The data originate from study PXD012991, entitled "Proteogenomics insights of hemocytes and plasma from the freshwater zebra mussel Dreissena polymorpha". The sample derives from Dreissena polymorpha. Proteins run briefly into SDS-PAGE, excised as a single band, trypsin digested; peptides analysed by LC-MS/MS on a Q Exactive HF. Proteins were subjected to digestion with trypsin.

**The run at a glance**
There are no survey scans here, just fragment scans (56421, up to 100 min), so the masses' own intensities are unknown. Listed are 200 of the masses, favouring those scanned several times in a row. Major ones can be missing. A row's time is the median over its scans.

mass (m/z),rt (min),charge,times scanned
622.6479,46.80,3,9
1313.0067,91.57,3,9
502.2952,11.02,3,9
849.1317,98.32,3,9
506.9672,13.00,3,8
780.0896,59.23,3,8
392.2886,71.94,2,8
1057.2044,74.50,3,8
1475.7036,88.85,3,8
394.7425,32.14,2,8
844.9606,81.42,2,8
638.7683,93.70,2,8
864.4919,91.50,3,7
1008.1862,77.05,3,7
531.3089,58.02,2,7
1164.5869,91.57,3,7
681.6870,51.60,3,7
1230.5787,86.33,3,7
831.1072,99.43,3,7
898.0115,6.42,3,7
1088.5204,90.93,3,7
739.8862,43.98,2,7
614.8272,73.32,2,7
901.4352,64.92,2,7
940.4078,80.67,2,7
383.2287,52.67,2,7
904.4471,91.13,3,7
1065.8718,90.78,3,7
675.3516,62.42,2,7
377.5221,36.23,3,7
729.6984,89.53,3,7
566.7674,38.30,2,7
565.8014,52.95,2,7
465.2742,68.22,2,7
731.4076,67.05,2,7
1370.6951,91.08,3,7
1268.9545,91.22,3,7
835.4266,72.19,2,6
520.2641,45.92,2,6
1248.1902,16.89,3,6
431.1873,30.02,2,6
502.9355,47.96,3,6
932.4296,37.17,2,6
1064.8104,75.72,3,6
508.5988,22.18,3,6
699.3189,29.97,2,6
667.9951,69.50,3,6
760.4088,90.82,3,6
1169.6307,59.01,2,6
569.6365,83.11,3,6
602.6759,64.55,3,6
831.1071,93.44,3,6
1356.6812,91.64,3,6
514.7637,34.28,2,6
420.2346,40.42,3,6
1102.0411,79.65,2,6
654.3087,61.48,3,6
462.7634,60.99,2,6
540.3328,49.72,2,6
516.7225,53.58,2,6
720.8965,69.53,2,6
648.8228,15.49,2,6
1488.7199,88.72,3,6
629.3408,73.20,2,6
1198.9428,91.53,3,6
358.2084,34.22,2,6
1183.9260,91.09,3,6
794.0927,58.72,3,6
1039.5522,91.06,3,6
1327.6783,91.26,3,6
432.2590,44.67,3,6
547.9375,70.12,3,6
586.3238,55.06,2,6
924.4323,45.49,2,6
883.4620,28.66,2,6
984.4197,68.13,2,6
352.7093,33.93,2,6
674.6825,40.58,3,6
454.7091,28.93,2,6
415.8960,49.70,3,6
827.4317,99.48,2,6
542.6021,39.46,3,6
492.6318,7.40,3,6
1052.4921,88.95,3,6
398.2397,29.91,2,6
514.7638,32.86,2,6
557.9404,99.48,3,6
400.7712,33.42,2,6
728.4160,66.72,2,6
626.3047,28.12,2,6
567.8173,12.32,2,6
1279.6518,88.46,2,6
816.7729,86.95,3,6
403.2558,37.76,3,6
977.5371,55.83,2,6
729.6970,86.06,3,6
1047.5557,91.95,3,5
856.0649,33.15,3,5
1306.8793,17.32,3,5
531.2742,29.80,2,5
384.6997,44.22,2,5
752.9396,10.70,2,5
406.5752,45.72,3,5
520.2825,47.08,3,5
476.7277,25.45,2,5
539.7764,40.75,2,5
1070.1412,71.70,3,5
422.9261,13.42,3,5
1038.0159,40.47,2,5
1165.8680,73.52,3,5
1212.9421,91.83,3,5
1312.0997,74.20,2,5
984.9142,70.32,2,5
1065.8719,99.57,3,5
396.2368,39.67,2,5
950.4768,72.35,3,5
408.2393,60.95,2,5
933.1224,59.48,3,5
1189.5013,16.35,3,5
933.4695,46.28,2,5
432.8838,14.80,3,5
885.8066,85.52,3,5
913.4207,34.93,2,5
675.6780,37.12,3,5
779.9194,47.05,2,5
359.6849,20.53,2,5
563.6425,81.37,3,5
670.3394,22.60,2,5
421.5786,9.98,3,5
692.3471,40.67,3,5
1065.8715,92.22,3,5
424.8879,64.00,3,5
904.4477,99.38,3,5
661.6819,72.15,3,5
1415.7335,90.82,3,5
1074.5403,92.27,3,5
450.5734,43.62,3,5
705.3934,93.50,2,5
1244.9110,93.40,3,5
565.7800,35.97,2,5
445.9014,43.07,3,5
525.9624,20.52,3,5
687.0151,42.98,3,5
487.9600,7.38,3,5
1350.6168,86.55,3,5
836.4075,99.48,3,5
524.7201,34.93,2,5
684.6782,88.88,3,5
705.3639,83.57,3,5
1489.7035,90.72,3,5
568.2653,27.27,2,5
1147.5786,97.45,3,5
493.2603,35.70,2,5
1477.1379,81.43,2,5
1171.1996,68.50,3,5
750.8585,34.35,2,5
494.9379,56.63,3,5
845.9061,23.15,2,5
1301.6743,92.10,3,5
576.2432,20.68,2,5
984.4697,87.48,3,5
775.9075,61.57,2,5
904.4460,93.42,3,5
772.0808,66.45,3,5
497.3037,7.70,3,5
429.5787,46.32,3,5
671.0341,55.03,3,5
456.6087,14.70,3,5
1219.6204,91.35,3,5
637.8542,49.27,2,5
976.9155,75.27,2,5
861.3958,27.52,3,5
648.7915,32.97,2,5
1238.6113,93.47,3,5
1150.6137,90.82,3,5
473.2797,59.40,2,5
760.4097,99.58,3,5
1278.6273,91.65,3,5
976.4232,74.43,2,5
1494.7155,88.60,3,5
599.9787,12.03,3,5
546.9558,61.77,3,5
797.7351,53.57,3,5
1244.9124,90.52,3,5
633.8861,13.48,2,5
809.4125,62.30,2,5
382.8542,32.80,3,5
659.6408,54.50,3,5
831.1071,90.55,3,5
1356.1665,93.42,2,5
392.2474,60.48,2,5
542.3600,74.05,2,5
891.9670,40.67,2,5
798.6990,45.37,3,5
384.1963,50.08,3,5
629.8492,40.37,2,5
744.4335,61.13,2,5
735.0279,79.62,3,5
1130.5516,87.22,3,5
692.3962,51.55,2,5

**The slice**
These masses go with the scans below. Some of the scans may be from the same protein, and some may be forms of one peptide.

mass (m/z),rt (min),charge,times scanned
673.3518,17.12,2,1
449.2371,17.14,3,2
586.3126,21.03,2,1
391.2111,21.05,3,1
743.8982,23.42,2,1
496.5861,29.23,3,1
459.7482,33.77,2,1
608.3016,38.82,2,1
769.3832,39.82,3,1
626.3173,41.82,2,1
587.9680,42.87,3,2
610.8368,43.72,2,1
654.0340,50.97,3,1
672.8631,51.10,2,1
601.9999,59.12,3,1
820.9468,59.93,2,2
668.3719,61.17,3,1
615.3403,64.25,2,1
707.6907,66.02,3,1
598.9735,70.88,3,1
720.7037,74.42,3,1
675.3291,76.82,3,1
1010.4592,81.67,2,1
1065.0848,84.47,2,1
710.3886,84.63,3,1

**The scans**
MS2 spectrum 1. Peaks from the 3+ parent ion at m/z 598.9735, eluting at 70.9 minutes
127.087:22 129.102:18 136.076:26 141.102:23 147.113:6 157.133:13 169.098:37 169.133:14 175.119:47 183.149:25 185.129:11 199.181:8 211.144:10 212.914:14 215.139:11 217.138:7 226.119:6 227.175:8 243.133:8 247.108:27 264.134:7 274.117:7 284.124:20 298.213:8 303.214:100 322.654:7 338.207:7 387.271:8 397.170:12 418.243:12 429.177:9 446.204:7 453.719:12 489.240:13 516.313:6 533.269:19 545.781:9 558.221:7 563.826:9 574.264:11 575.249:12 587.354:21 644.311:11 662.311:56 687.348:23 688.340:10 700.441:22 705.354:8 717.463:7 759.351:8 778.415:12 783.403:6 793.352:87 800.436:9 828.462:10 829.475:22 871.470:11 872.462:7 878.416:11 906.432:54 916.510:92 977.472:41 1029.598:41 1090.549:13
Peak identities:
136.076: Y immonium
157.133: int. LA-CO
175.119: y1
185.129: int. LA
199.181: int. LL-CO
215.139: int. EL-CO
227.175: int. LL
243.133: int. EL
264.134: a2
274.117: b2-H2O
298.213: int. LLA
303.214: y2
322.654: y5-H2O^2
418.243: y3
446.204: b3-NH3
453.719: y7^2
489.240: y8^2
533.269: y4
545.781: y9^2
574.264: b4-H2O
575.249: b4-NH3
662.311: y5
687.348: b5-H2O
705.354: b5
793.352: y6
800.436: b6-H2O
871.470: b7-H2O
906.432: y7
977.472: y8
1090.549: y9
Suggested sequence: QYK(carb)ELLALMEDDKR
Certainty: high, 90%

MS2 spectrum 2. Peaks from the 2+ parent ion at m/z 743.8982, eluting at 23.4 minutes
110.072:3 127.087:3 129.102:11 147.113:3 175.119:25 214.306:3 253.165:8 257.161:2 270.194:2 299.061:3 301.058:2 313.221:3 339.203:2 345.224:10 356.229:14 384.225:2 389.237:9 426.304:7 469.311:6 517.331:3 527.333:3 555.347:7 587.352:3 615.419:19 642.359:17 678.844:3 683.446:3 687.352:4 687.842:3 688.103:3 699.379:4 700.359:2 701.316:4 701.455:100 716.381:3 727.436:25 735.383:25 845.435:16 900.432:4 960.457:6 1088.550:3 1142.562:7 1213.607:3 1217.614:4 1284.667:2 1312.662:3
Peak identities:
175.119: y1
253.165: b2-NH3
257.161: y2-NH3
270.194: b2
345.224: y3
527.333: b4
587.352: y5
642.359: b5
678.844: y11-NH3^2
687.352: y11^2
699.379: y6-NH3
716.381: y6
735.383: precursor-NH3^2
845.435: y7
900.432: b7
960.457: y8
1088.550: y9
1142.562: b9
1213.607: b10
1217.614: y10
1312.662: b11
Suggested sequence: LREKDEEIEAVR
Certainty: very high, 99%

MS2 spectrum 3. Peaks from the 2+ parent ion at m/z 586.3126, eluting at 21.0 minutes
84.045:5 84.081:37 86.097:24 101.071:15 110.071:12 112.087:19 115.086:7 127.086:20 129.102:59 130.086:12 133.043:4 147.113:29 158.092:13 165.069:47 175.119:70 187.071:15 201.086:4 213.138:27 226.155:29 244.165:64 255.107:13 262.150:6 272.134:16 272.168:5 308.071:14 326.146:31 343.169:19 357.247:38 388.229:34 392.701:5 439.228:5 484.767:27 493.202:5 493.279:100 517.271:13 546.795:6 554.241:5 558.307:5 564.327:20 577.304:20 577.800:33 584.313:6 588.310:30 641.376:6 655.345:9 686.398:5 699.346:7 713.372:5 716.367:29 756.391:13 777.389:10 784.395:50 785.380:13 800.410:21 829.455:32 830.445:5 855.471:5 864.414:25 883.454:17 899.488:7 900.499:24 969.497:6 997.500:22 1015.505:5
Peak identities:
84.045: E-H2O immonium
86.097: L/I immonium
101.071: Q immonium
112.087: R-NH3 immonium
158.092: y1-NH3
175.119: y1
187.071: b2
201.086: int. AE
272.134: y2-NH3
326.146: b3-NH3
343.169: b3
388.229: y3
392.701: b7^2
439.228: b4-NH3
484.767: y8-NH3^2
493.279: y8^2
517.271: y4
577.304: precursor-H2O^2
577.800: precursor-NH3^2
584.313: b5
588.310: y5
655.345: b6
699.346: y6-NH3
716.367: y6
784.395: b7
829.455: y7
855.471: a8
883.454: b8
997.500: b9
Suggested sequence: ADRLQAEVNR
Certainty: very high, 99%

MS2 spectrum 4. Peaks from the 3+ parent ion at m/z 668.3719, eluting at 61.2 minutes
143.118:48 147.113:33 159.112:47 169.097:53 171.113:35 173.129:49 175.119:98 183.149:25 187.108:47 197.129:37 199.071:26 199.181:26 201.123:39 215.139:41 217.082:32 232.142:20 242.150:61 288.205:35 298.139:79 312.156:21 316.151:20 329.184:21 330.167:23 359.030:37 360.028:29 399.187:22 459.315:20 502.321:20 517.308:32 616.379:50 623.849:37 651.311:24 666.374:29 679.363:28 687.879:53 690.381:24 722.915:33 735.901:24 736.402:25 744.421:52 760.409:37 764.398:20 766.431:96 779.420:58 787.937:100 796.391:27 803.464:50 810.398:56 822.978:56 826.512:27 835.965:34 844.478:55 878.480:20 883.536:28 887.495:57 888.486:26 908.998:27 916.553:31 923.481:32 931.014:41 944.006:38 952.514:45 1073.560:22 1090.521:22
Peak identities:
159.112: a2
169.097: b2-H2O
175.119: y1
187.108: b2
298.139: b3-H2O
312.156: int. SEL-H2O
316.151: b3
329.184: int. SIQ
330.167: int. SEL
502.321: y3
623.849: y10^2
679.363: y11-NH3^2
687.879: y11^2
735.901: y12-NH3^2
736.402: y12-NH3^2 13C
744.421: y12^2
779.420: y13-NH3^2
787.937: y13^2
835.965: y14-NH3^2
844.478: y14^2
908.998: y15^2
944.006: y16-NH3^2
952.514: y16^2
Suggested sequence: VSELSIQITSITNDK(carb)RR
Certainty: moderate, 75%

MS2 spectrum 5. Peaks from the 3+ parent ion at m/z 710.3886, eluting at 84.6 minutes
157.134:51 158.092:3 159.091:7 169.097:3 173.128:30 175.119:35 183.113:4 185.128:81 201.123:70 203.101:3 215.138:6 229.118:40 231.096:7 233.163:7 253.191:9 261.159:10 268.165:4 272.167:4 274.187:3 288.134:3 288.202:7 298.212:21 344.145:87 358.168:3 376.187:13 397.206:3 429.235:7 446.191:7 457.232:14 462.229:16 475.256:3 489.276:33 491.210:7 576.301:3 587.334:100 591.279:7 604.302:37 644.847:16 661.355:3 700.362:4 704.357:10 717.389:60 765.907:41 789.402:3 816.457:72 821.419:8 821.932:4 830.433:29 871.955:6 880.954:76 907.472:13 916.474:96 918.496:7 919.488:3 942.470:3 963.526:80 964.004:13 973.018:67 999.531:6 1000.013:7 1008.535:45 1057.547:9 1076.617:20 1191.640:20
Peak identities:
157.134: a2
158.092: y1-NH3
175.119: y1
185.128: b2
203.101: int. TE-CO
215.138: int. TL
231.096: int. TE
298.212: b3
344.145: int. EDV
358.168: y3-NH3
457.232: int. LEDV
462.229: y4
587.334: y10^2
591.279: y5
644.847: y11^2
700.362: y12-H2O^2
704.357: y6
765.907: y13^2
821.419: y14-H2O^2
830.433: y14^2
871.955: y15-H2O^2
880.954: y15^2
907.472: y16-H2O^2
916.474: y16^2
918.496: y8
964.004: y17-H2O^2
973.018: y17^2
999.531: y18-H2O^2
1000.013: y18-NH3^2
1008.535: y18^2
Suggested sequence: IALATELEDVRTLLESAER
Certainty: very high, 99%

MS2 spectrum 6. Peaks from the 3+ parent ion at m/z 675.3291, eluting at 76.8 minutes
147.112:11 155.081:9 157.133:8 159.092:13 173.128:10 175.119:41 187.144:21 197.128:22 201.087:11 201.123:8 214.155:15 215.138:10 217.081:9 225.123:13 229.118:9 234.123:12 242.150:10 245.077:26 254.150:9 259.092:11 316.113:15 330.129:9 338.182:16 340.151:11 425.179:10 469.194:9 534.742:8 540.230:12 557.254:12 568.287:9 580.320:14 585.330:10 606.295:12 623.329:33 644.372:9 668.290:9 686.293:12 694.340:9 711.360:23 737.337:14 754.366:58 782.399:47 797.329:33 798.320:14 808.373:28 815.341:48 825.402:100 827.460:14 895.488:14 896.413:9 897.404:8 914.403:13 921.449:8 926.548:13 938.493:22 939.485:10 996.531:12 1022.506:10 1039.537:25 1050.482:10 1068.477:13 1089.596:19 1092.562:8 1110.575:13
Peak identities:
175.119: y1
187.144: int. TI-CO
197.128: int. TI-H2O
201.087: int. EA
201.123: int. ID-CO
214.155: a2
215.138: int. TI
217.081: int. DE-CO
225.123: b2-NH3
229.118: int. ID
242.150: b2
245.077: int. DE
259.092: int. EE
316.113: int. DEA
330.129: int. EAE
338.182: y2
340.151: b3-NH3
469.194: b4-NH3
540.230: b5-NH3
557.254: b5
606.295: y4-NH3
623.329: y4
668.290: b6-H2O
686.293: b6
737.337: y5-NH3
754.366: y5
797.329: b7-H2O
798.320: b7-NH3
808.373: y6-NH3
815.341: b7
825.402: y6
896.413: b8-H2O
914.403: b8
921.449: y7-NH3
938.493: y7
1022.506: y8-NH3
1039.537: y8
1068.477: b10-H2O
1092.562: y9-H2O
1110.575: y9
Suggested sequence: QIDEAEEVATIAMNK(carb)YR
Certainty: high, 90%

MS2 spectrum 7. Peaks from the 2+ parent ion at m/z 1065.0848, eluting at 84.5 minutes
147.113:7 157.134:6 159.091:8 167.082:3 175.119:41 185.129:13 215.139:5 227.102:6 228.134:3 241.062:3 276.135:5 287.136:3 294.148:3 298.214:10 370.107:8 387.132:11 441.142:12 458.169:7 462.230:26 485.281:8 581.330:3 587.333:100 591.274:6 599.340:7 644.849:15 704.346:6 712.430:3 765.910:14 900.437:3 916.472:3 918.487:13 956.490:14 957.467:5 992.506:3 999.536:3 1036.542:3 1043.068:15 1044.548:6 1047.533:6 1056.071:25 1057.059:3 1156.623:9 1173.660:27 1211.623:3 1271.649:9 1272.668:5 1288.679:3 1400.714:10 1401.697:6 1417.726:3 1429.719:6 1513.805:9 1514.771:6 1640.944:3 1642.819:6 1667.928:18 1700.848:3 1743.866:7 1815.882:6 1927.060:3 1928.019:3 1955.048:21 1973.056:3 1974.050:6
Same neutral mass as scan 5, at another charge and at about the same time. Shared peaks include scan 5's y4, y5, y6, y8, y10^2, y11^2, y13^2 and y16^2.
Peak identities:
157.134: a2
175.119: y1
185.129: b2
215.139: int. TL
287.136: y2-NH3
298.214: b3
462.230: y4
581.330: b6-H2O
587.333: y10^2
591.274: y5
599.340: b6
644.849: y11^2
704.346: y6
712.430: b7
765.910: y13^2
916.472: y16^2
918.487: y8
956.490: b9
999.536: y18-H2O^2
1056.071: precursor-H2O^2
1156.623: y10-NH3
1173.660: y10
1271.649: y11-NH3
1288.679: y11
1400.714: y12-NH3
1417.726: y12
1513.805: y13-NH3
1642.819: y14-NH3
1667.928: b15
1743.866: y15-NH3
1928.019: y17-NH3
1955.048: b18
Suggested sequence: IALATELEDVRTLLESAER
Certainty: high, 90%

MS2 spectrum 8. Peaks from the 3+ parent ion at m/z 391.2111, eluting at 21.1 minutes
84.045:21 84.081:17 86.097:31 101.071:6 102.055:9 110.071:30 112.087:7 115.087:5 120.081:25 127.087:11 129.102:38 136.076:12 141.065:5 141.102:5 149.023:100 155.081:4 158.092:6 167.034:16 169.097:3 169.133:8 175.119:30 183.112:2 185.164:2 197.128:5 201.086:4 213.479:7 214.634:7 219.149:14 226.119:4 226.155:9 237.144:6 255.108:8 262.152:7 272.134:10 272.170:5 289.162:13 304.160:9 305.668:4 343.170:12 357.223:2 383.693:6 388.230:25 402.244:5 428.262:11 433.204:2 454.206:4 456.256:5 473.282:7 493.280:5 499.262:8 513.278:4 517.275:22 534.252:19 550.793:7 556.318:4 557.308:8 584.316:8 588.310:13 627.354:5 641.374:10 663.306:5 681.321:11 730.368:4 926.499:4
The same neutral mass as scan 3, at another charge and at about the same time. The peaks in common include scan 3's b3, b5, y1, y3, y4, y5 and y8^2.
Peak identities:
84.045: E-H2O immonium
86.097: L/I immonium
101.071: Q immonium
102.055: E immonium
112.087: R-NH3 immonium
158.092: y1-NH3
175.119: y1
272.134: y2-NH3
289.162: y2
343.170: b3
383.693: b7-H2O^2
388.230: y3
428.262: a4
456.256: b4
493.280: y8^2
499.262: y4-H2O
513.278: int. DRLQ
517.275: y4
550.793: y9^2
556.318: a5
584.316: b5
588.310: y5
Suggested sequence: ADRLQAEVNR
Certainty: very high, 99%

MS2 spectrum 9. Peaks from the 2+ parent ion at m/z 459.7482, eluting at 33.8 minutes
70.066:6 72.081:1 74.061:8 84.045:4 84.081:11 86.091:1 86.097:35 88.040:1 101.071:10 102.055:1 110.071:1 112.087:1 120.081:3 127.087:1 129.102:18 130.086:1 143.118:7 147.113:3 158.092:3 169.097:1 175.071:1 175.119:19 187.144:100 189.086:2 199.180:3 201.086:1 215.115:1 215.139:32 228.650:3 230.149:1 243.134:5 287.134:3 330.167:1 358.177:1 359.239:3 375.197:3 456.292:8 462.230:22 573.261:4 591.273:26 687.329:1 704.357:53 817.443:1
Compared with scan 5, the neutral mass is about 1210.66 Da lighter. The peaks in common include that scan's y1, y4, y5 and y6.
Peak identities:
74.061: a1
84.045: E-H2O immonium
86.097: L/I immonium
102.055: E immonium
112.087: R-NH3 immonium
158.092: y1-NH3
175.119: y1
187.144: a2
201.086: int. AE
215.139: b2
243.134: int. LE
287.134: y2-NH3
330.167: int. LES
375.197: y3
462.230: y4
573.261: y5-H2O
591.273: y5
687.329: y6-NH3
704.357: y6
817.443: y7
Suggested sequence: TLLESAER
Certainty: very high, 99%

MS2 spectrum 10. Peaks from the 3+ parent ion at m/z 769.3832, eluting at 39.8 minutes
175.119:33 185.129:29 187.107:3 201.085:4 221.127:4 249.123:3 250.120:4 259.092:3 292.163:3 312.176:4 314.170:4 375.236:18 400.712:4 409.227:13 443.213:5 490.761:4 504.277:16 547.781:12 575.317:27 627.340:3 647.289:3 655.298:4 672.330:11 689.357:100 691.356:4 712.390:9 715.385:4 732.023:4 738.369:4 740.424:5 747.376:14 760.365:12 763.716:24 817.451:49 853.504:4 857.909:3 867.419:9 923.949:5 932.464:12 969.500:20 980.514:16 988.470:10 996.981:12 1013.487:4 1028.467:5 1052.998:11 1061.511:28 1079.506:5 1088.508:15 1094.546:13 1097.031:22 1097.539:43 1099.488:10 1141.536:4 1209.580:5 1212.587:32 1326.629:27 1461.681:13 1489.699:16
Peak identities:
175.119: y1
185.129: b2
201.085: int. AE
259.092: int. EE
292.163: int. YK
314.170: b3
375.236: y3
400.712: y7-NH3^2
409.227: y7^2
443.213: b4
490.761: y8^2
504.277: y4
547.781: y9^2
575.317: y5
655.298: b11-NH3^2
672.330: y6-NH3
689.357: y6
712.390: b6
763.716: precursor-NH3^3
817.451: y7
857.909: b14-NH3^2
867.419: y14-NH3^2
923.949: y15-NH3^2
932.464: y15^2
969.500: b8
980.514: y8
988.470: y16-NH3^2
996.981: y16^2
1052.998: y17-NH3^2
1061.511: y17^2
1088.508: y18-NH3^2
1094.546: y9
1097.031: y18^2
1097.539: y18^2 13C
1209.580: y10
1212.587: b10
1326.629: b11
1489.699: b12
Suggested sequence: LAEELRQEQDNYKNAESLR
Certainty: very high, 99%

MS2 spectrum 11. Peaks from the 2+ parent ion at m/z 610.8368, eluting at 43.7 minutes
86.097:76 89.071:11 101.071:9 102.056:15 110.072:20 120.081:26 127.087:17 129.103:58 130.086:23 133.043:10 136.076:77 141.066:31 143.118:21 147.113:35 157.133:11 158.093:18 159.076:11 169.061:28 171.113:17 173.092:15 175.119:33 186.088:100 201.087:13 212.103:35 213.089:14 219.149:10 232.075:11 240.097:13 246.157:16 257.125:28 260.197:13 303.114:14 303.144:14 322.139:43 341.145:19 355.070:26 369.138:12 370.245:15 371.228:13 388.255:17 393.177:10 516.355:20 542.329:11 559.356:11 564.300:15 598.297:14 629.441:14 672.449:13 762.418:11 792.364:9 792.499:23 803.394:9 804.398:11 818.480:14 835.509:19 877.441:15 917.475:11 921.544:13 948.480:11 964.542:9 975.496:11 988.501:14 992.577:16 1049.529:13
Peak identities:
86.097: L/I immonium
101.071: Q immonium
102.056: E immonium
129.103: y1-H2O
130.086: y1-NH3
136.076: Y immonium
147.113: y1
158.093: a2
169.061: b2-NH3
173.092: int. AE-CO
186.088: b2
201.087: int. AE
240.097: b3-NH3
257.125: b3
260.197: y2
369.138: b4-NH3
370.245: y3-H2O
371.228: y3-NH3
388.255: y3
542.329: y4-NH3
559.356: y4
818.480: y6-NH3
835.509: y6
964.542: y7
Suggested sequence: ANAEYLK(carb)QIK
Certainty: high, 90%

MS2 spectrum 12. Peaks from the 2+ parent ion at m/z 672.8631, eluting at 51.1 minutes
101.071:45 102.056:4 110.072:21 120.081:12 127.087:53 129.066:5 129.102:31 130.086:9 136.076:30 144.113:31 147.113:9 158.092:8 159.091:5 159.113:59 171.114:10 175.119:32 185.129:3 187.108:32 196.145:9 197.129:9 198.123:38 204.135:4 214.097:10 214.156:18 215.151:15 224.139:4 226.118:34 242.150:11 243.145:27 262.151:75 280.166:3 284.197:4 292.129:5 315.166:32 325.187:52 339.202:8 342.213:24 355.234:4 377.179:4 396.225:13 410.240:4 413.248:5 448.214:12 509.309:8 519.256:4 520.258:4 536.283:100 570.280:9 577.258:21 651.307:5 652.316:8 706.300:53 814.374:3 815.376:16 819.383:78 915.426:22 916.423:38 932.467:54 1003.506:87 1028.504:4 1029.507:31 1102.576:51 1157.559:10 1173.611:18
Peak identities:
102.056: E immonium
144.113: a1
158.092: y1-NH3
171.114: int. AV
175.119: y1
185.129: int. AL
215.151: a2
226.118: b2-NH3
242.150: int. AVA
243.145: b2
262.151: y2
284.197: int. VAL
325.187: b3-NH3
342.213: b3
355.234: int. AVAL
377.179: y3
396.225: b4-NH3
413.248: b4
448.214: y4
509.309: b5-NH3
577.258: y5
706.300: y6
819.383: y7
932.467: y8
1003.506: y9
1102.576: y10
1173.611: y11
Suggested sequence: K(carb)AVALIEEADSR
Certainty: moderate, 80%
Alternatives: (carb)-KAVALIEEADSR, very low, 10%

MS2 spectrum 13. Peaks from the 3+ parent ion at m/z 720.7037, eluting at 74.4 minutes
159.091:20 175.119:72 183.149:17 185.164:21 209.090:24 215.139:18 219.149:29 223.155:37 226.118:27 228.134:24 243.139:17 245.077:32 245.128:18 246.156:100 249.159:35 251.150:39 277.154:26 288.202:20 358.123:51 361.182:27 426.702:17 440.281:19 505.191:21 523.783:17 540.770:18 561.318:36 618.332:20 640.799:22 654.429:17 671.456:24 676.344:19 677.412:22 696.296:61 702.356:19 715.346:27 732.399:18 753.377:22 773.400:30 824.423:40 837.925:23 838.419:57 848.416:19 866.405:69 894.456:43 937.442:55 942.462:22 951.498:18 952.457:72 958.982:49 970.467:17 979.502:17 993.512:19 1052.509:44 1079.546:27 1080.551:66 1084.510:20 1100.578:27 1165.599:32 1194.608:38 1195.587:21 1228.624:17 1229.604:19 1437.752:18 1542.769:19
Peak identities:
175.119: y1
226.118: b2-NH3
243.139: b4^2
246.156: y2
361.182: y3
523.783: y9^2
702.356: y12^2
773.400: y14^2
837.925: y15^2
838.419: y15^2 13C
894.456: y16^2
958.982: y17^2
Suggested sequence: NKELEAALEDTSRLLDDAR with an M+1 precursor
Certainty: very high, 99%

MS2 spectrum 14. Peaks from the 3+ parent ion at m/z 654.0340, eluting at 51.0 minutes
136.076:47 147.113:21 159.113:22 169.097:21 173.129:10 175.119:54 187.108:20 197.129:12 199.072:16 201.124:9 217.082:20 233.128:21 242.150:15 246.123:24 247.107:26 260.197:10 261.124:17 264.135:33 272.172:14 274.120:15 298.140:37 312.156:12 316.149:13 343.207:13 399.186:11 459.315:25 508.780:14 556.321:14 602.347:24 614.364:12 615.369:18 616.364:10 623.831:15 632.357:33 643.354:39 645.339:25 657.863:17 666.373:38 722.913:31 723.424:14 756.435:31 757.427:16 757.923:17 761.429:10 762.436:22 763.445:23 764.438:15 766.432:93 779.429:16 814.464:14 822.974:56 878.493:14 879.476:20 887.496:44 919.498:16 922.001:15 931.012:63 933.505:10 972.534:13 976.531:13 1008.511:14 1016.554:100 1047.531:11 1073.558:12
Peak identities:
159.113: a2
169.097: b2-H2O
173.129: int. LS-CO
175.119: y1
187.108: b2
199.072: int. SE-H2O
201.124: int. LS
217.082: int. SE
242.150: int. IQ
298.140: b3-H2O
316.149: b3
459.315: y3
602.347: y10^2
657.863: y11-NH3^2
666.373: y11^2
722.913: y12^2
757.427: y13-H2O^2
757.923: y13-NH3^2
766.432: y13^2
814.464: y14-NH3^2
822.974: y14^2
878.493: y15-H2O^2
887.496: y15^2
922.001: y16-H2O^2
931.012: y16^2
Suggested sequence: VSELSIQITSITNDKRR
Certainty: very high, 99%

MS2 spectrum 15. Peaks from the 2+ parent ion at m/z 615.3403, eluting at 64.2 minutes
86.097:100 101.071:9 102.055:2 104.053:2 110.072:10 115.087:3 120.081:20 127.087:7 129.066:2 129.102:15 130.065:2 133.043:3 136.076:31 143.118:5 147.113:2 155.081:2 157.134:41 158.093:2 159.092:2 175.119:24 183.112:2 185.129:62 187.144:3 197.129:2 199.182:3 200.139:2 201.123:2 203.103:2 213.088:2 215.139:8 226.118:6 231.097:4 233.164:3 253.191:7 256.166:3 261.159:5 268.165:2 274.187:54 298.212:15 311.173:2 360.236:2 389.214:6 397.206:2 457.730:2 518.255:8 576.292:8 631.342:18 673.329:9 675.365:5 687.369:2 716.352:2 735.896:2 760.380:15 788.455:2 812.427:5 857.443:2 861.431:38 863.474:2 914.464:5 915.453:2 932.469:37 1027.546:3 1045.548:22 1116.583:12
Relative to scan 5, the neutral mass is about 899.48 Da lighter. Shared peaks include that scan's b2, b3 and y1.
Peak identities:
86.097: L/I immonium
102.055: E immonium
157.134: a2
158.093: y1-NH3
175.119: y1
185.129: b2
203.103: int. TE-CO
213.088: int. TE-H2O
231.097: int. TE
256.166: int. ALA
274.187: y2
298.212: b3
389.214: y3
457.730: y8-H2O^2
518.255: y4
631.342: y5
760.380: y6
861.431: y7
914.464: y8-H2O
932.469: y8
1027.546: y9-H2O
1045.548: y9
1116.583: y10
Suggested sequence: IALATELEDVR
Certainty: very high, 99%

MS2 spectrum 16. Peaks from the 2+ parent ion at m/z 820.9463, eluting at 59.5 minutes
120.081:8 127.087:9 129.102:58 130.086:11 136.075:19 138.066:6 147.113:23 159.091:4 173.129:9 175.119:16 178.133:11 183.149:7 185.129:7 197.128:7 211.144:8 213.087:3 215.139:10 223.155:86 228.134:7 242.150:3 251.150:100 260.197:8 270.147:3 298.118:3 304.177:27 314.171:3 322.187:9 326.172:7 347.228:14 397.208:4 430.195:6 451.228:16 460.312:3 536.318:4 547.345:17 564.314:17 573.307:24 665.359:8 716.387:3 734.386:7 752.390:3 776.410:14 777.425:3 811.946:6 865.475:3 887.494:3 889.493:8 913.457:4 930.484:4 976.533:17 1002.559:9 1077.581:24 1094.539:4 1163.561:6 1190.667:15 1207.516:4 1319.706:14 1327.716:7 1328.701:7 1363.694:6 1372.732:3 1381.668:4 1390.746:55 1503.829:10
Peak identities:
129.102: y1-H2O
130.086: y1-NH3
147.113: y1
185.129: int. LA
197.128: int. LT-H2O
215.139: int. LT
223.155: a2
228.134: int. IN
251.150: b2
260.197: y2
304.177: b3-H2O
314.171: int. LAE
322.187: b3
347.228: y3
430.195: int. SIND
451.228: b4
460.312: y4
536.318: a5
547.345: y5
564.314: b5
665.359: b6
734.386: b7-H2O
752.390: b7
776.410: y7
811.946: precursor-H2O^2
865.475: b8
889.493: y8
976.533: y9
1077.581: y10
1094.539: b10
1163.561: b11-H2O
1190.667: y11
1319.706: y12
1363.694: b13-H2O
1372.732: y13-H2O
1390.746: y13
1503.829: y14
Suggested sequence: HLAELTSINDSLSIK
Certainty: very high, 99%

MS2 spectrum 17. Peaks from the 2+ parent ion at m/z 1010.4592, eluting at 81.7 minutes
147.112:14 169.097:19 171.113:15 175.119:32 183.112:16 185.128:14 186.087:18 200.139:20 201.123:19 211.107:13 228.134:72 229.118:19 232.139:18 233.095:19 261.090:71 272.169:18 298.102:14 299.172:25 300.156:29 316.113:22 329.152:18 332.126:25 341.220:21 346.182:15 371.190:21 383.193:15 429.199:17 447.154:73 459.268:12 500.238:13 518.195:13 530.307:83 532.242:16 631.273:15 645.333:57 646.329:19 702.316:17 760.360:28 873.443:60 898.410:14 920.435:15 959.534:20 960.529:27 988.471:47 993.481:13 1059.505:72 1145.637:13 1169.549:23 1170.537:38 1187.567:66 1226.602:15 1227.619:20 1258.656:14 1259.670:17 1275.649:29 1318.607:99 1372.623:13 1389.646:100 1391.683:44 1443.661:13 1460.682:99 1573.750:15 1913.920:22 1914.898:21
Peak identities:
175.119: y1
185.128: int. IA
200.139: int. LN-CO
201.123: int. DI-CO
228.134: int. LN
229.118: int. DI
232.139: y2
233.095: a2
261.090: b2
298.102: int. EAD-H2O
299.172: int. ALN
300.156: int. ADI
316.113: int. EAD
329.152: y3-NH3
332.126: b3
346.182: y3
371.190: int. ADIA
429.199: int. EADI
447.154: b4
459.268: y4
530.307: y5
631.273: b6
645.333: y6
702.316: b7
760.360: y7
873.443: y8
988.471: y9
1059.505: y10
1169.549: y11-H2O
1170.537: y11-NH3
1187.567: y11
1318.607: y12
1372.623: y13-NH3
1389.646: y13
1443.661: y14-NH3
1460.682: y14
1573.750: y15
Suggested sequence: MEADIAAMQADLDDALNGR
Certainty: very high, 99%

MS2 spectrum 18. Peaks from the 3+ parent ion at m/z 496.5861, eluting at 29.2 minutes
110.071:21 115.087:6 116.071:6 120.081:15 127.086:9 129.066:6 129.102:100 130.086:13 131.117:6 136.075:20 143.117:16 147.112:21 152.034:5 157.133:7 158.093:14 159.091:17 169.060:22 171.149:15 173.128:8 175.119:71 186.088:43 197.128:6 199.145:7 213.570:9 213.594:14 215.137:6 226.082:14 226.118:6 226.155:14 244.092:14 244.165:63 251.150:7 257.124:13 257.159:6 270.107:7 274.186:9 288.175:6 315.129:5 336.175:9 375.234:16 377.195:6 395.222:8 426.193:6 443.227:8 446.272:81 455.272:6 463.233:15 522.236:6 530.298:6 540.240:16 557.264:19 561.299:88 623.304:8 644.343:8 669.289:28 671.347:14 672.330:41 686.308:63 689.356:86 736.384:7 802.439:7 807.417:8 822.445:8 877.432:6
Peak identities:
158.093: y1-NH3
175.119: y1
186.088: int. NA
226.082: int. EN-H2O
226.118: b2-NH3
244.092: int. EN
257.159: y2-NH3
274.186: y2
315.129: int. NAE
336.175: y6-H2O^2
375.234: y3
426.193: b4-NH3
443.227: b4
446.272: y4
540.240: b5-NH3
557.264: b5
561.299: y5
623.304: y11^2
669.289: b6-NH3
671.347: y6-H2O
672.330: y6-NH3
686.308: b6
689.356: y6
802.439: y7
Suggested sequence: KNAENELQDATVR
Certainty: very high, 99%

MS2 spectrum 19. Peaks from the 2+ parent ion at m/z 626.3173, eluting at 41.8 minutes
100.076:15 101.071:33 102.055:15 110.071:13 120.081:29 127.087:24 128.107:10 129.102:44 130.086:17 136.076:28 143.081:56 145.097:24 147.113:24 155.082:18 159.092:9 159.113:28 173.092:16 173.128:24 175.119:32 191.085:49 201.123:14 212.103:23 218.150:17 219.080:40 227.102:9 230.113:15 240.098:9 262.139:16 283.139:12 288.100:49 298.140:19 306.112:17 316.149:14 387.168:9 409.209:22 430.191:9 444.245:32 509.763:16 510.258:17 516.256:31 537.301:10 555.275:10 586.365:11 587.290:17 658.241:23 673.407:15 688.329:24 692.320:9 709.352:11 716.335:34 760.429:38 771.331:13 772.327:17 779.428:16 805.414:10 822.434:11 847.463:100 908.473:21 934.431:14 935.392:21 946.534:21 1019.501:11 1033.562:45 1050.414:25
Peak identities:
175.119: y1
191.085: a2
219.080: b2
288.100: b3-H2O
306.112: b3
387.168: b4-H2O
586.365: y5
673.407: y6
760.429: y7
847.463: y8
946.534: y9
1033.562: y10
Suggested sequence: SMSVSSSVNVVR
Certainty: high, 90%

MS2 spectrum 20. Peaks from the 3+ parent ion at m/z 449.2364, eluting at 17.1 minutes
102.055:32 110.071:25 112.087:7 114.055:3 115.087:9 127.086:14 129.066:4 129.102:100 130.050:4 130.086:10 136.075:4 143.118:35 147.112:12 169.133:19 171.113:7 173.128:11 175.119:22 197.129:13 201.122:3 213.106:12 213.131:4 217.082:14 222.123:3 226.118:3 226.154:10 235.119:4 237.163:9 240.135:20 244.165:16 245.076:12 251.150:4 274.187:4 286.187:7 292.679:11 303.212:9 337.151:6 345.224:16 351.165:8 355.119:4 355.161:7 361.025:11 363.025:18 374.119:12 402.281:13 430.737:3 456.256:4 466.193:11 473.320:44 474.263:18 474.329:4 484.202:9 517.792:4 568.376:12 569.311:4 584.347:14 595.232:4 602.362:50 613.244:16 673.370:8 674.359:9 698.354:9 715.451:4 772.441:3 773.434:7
Peak identities:
102.055: a1
112.087: R-NH3 immonium
129.102: y1-H2O
130.086: y1-NH3
147.112: y1
237.163: y4^2
240.135: b2-H2O
286.187: y2-NH3
292.679: y5-H2O^2
303.212: y2
355.161: b3-H2O
374.119: int. DEE
402.281: y3
456.256: int. EAVR
473.320: y4
484.202: b4-H2O
584.347: y5-H2O
602.362: y5
613.244: b5-H2O
715.451: y6
Suggested sequence: EKDEEIEAVRK
Certainty: very high, 99%

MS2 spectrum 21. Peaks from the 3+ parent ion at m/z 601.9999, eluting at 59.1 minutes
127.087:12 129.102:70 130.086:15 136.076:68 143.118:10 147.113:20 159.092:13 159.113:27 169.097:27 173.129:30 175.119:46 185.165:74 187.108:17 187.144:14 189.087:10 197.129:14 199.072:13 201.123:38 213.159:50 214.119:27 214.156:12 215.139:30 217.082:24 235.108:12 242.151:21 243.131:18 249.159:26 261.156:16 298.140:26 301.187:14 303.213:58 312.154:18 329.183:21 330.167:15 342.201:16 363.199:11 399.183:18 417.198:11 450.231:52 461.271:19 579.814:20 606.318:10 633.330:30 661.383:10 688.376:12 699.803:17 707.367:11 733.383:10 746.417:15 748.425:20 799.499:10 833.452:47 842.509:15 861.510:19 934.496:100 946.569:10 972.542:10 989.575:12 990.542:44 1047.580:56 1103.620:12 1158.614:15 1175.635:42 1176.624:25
Against scan 14, the neutral mass is about 156.10 Da lighter. The peaks in common include that scan's b2 and y1. Moved by the same mass, divided by the ion's charge: that scan's y3 to 303.213 (y2 here), y13^2 to 688.376 (y12^2 here).
Peak identities:
159.113: a2
169.097: b2-H2O
175.119: y1
187.108: b2
298.140: b3-H2O
303.213: y2
312.154: int. SEL-H2O
329.183: int. SIQ
330.167: int. SEL
417.198: int. SELS
579.814: y10-NH3^2
633.330: y5
688.376: y12^2
746.417: y6
833.452: y7
934.496: y8
1047.580: y9
1158.614: y10-NH3
1175.635: y10
Suggested sequence: VSELSIQITSITNDKR
Certainty: very high, 99%

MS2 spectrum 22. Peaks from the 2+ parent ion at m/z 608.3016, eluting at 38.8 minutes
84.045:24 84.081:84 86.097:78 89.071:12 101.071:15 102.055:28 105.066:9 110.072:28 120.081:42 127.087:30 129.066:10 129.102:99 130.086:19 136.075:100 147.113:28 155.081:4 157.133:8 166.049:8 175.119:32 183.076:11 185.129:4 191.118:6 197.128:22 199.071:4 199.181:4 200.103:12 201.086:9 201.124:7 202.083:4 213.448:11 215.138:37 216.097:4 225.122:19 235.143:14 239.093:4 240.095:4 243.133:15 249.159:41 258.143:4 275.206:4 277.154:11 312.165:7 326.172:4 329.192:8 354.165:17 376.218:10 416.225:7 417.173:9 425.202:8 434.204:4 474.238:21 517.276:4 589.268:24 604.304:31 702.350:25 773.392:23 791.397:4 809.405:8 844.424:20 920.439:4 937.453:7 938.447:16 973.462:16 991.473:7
Peak identities:
84.045: E-H2O immonium
86.097: L/I immonium
102.055: a1
175.119: y1
215.138: a2
225.122: b2-H2O
243.133: b2
354.165: b3-H2O
425.202: b4-H2O
474.238: y4
589.268: y5
702.350: y6
773.392: y7
844.424: y8
973.462: y9
Suggested sequence: ELEAALDNANR
Certainty: very high, 99%

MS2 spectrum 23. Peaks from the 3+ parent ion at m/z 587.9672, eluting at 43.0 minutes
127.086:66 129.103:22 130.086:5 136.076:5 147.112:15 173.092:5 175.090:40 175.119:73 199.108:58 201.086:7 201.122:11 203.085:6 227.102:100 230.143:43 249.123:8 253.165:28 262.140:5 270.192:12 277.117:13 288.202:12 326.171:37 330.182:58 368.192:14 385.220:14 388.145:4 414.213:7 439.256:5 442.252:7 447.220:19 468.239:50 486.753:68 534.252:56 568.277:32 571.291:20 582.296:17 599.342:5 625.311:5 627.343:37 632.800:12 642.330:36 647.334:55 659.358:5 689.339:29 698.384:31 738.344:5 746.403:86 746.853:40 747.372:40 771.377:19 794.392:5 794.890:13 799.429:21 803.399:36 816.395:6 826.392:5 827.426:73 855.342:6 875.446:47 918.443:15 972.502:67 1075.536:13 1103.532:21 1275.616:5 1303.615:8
Peak identities:
127.086: b2-NH3^2
173.092: int. EA-CO
175.119: y1
201.086: int. EA
230.143: y3^2
249.123: int. EF-CO
253.165: b2-NH3
270.192: b2
277.117: int. EF
330.182: y5^2
368.192: b3-NH3
385.220: b3
414.213: b7^2
442.252: y3-NH3
468.239: y7^2
568.277: y9^2
571.291: y4-NH3
582.296: precursor-NH3^3
627.343: b5
632.800: y10^2
642.330: y5-NH3
659.358: y5
689.339: y11^2
698.384: b6
738.344: y12-NH3^2
746.853: y12^2
771.377: y6-NH3
794.392: b13^2
799.429: a7
816.395: y13-NH3^2
827.426: b7
918.443: y7-NH3
1075.536: a9
1103.532: b9
1275.616: a11
1303.615: b11
Suggested sequence: IRDLEAEFEAEQRR
Certainty: very high, 99%

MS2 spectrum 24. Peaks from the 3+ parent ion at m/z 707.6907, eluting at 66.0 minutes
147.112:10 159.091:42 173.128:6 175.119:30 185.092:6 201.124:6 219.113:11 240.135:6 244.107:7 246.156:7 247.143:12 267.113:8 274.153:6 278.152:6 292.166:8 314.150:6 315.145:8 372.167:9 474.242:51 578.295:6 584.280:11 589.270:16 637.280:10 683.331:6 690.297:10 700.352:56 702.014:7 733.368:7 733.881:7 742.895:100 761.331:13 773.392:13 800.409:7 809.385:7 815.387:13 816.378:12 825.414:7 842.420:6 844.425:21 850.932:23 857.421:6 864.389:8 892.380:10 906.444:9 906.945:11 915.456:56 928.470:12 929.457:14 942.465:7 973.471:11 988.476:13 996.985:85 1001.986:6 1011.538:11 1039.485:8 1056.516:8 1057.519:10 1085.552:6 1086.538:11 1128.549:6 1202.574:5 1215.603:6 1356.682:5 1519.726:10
Compared with scan 22, this peptide measures about 905.46 Da heavier. The peaks in common include scan 22's y1, y4, y5, y7, y8 and y9.
Peak identities:
175.119: y1
274.153: b2-H2O
292.166: b2
474.242: y4
589.270: y5
637.280: b5
702.014: precursor-NH3^3
742.895: y13^2
773.392: y7
800.409: y14^2
842.420: y15-NH3^2
844.425: y8
850.932: y15^2
906.444: y16-H2O^2
906.945: y16-NH3^2
915.456: y16^2
973.471: y9
988.476: y17-NH3^2
996.985: y17^2
1215.603: y11
Suggested sequence: KYETDIRELEAALDNANR
Certainty: very high, 99%

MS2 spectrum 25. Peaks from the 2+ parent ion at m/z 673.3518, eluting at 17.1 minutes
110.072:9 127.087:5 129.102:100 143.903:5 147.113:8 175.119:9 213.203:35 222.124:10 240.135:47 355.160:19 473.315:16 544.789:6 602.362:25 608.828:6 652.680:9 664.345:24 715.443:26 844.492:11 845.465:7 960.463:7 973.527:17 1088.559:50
The same neutral mass as scan 20, in a different charge state and at about the same time. Recurring here: that scan's y1, y4, y5 and y6.
Peak identities:
129.102: y1-H2O
147.113: y1
240.135: b2-H2O
355.160: b3-H2O
473.315: y4
544.789: y9^2
602.362: y5
608.828: y10^2
664.345: precursor-H2O^2
715.443: y6
844.492: y7
973.527: y8
1088.559: y9
Suggested sequence: EKDEEIEAVRK
Certainty: very high, 99%

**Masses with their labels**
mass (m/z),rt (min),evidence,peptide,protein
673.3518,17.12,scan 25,EKDEEIEAVRK,Paramyosin (A0A9D4QQI0)
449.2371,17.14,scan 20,EKDEEIEAVRK,Paramyosin (A0A9D4QQI0)
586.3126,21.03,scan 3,ADRLQAEVNR,Paramyosin (A0A9D4QQI0)
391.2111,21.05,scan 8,ADRLQAEVNR,Paramyosin (A0A9D4QQI0)
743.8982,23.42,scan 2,LREKDEEIEAVR,Paramyosin (A0A9D4QQI0)
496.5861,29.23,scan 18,KNAENELQDATVR,Paramyosin (A0A9D4QQI0)
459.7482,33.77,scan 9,TLLESAER,Paramyosin (A0A9D4QQI0)
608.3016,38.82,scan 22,ELEAALDNANR,Paramyosin (A0A9D4QQI0)
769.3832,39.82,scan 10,LAEELRQEQDNYKNAESLR,Paramyosin (A0A9D4QQI0)
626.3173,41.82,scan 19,SMSVSSSVNVVR,Paramyosin (A0A9D4QQI0)
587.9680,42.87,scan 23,IRDLEAEFEAEQRR,Paramyosin (A0A9D4QQI0)
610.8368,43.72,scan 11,ANAEYLK(carb)QIK,Paramyosin (A0A9D4QQI0)
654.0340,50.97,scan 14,VSELSIQITSITNDKRR,Paramyosin (A0A9D4QQI0)
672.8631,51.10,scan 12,K(carb)AVALIEEADSR (site uncertain),Paramyosin (A0A9D4QQI0)
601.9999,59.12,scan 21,VSELSIQITSITNDKR,Paramyosin (A0A9D4QQI0)
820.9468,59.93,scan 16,HLAELTSINDSLSIK,Paramyosin (A0A9D4QQI0)
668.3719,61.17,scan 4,VSELSIQITSITNDK(carb)RR (uncertain),"Paramyosin (A0A9D4QQI0), if the peptide is right"
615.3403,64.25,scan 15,IALATELEDVR,Paramyosin (A0A9D4QQI0)
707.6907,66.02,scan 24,KYETDIRELEAALDNANR,Paramyosin (A0A9D4QQI0)
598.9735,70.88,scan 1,QYK(carb)ELLALMEDDKR,Paramyosin (A0A9D4QQI0)
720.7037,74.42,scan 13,NKELEAALEDTSRLLDDAR with an M+1 precursor,Paramyosin (A0A9D4QQI0)
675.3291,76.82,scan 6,QIDEAEEVATIAMNK(carb)YR,Paramyosin (A0A9D4QQI0)
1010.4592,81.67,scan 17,MEADIAAMQADLDDALNGR,Paramyosin (A0A9D4QQI0)
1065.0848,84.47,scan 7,IALATELEDVRTLLESAER,Paramyosin (A0A9D4QQI0)
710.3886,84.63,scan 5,IALATELEDVRTLLESAER,Paramyosin (A0A9D4QQI0)

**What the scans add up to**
- Scans 1, 2, 3, 5, 6, 7, 8, 9, 10, 11, 12, 13, 14, 15, 16, 17, 18, 19, 20, 21, 22, 23, 24 and 25: 21 peptides of Paramyosin (DPMN_112278, A0A9D4QQI0). These scans cover residues 498-510, 540-567, 573-591, 602-620, 623-671, 678-706, 742-755, 769-797, 804-832 and 848-859 of its 868 residues. Scan 4 may belong here too.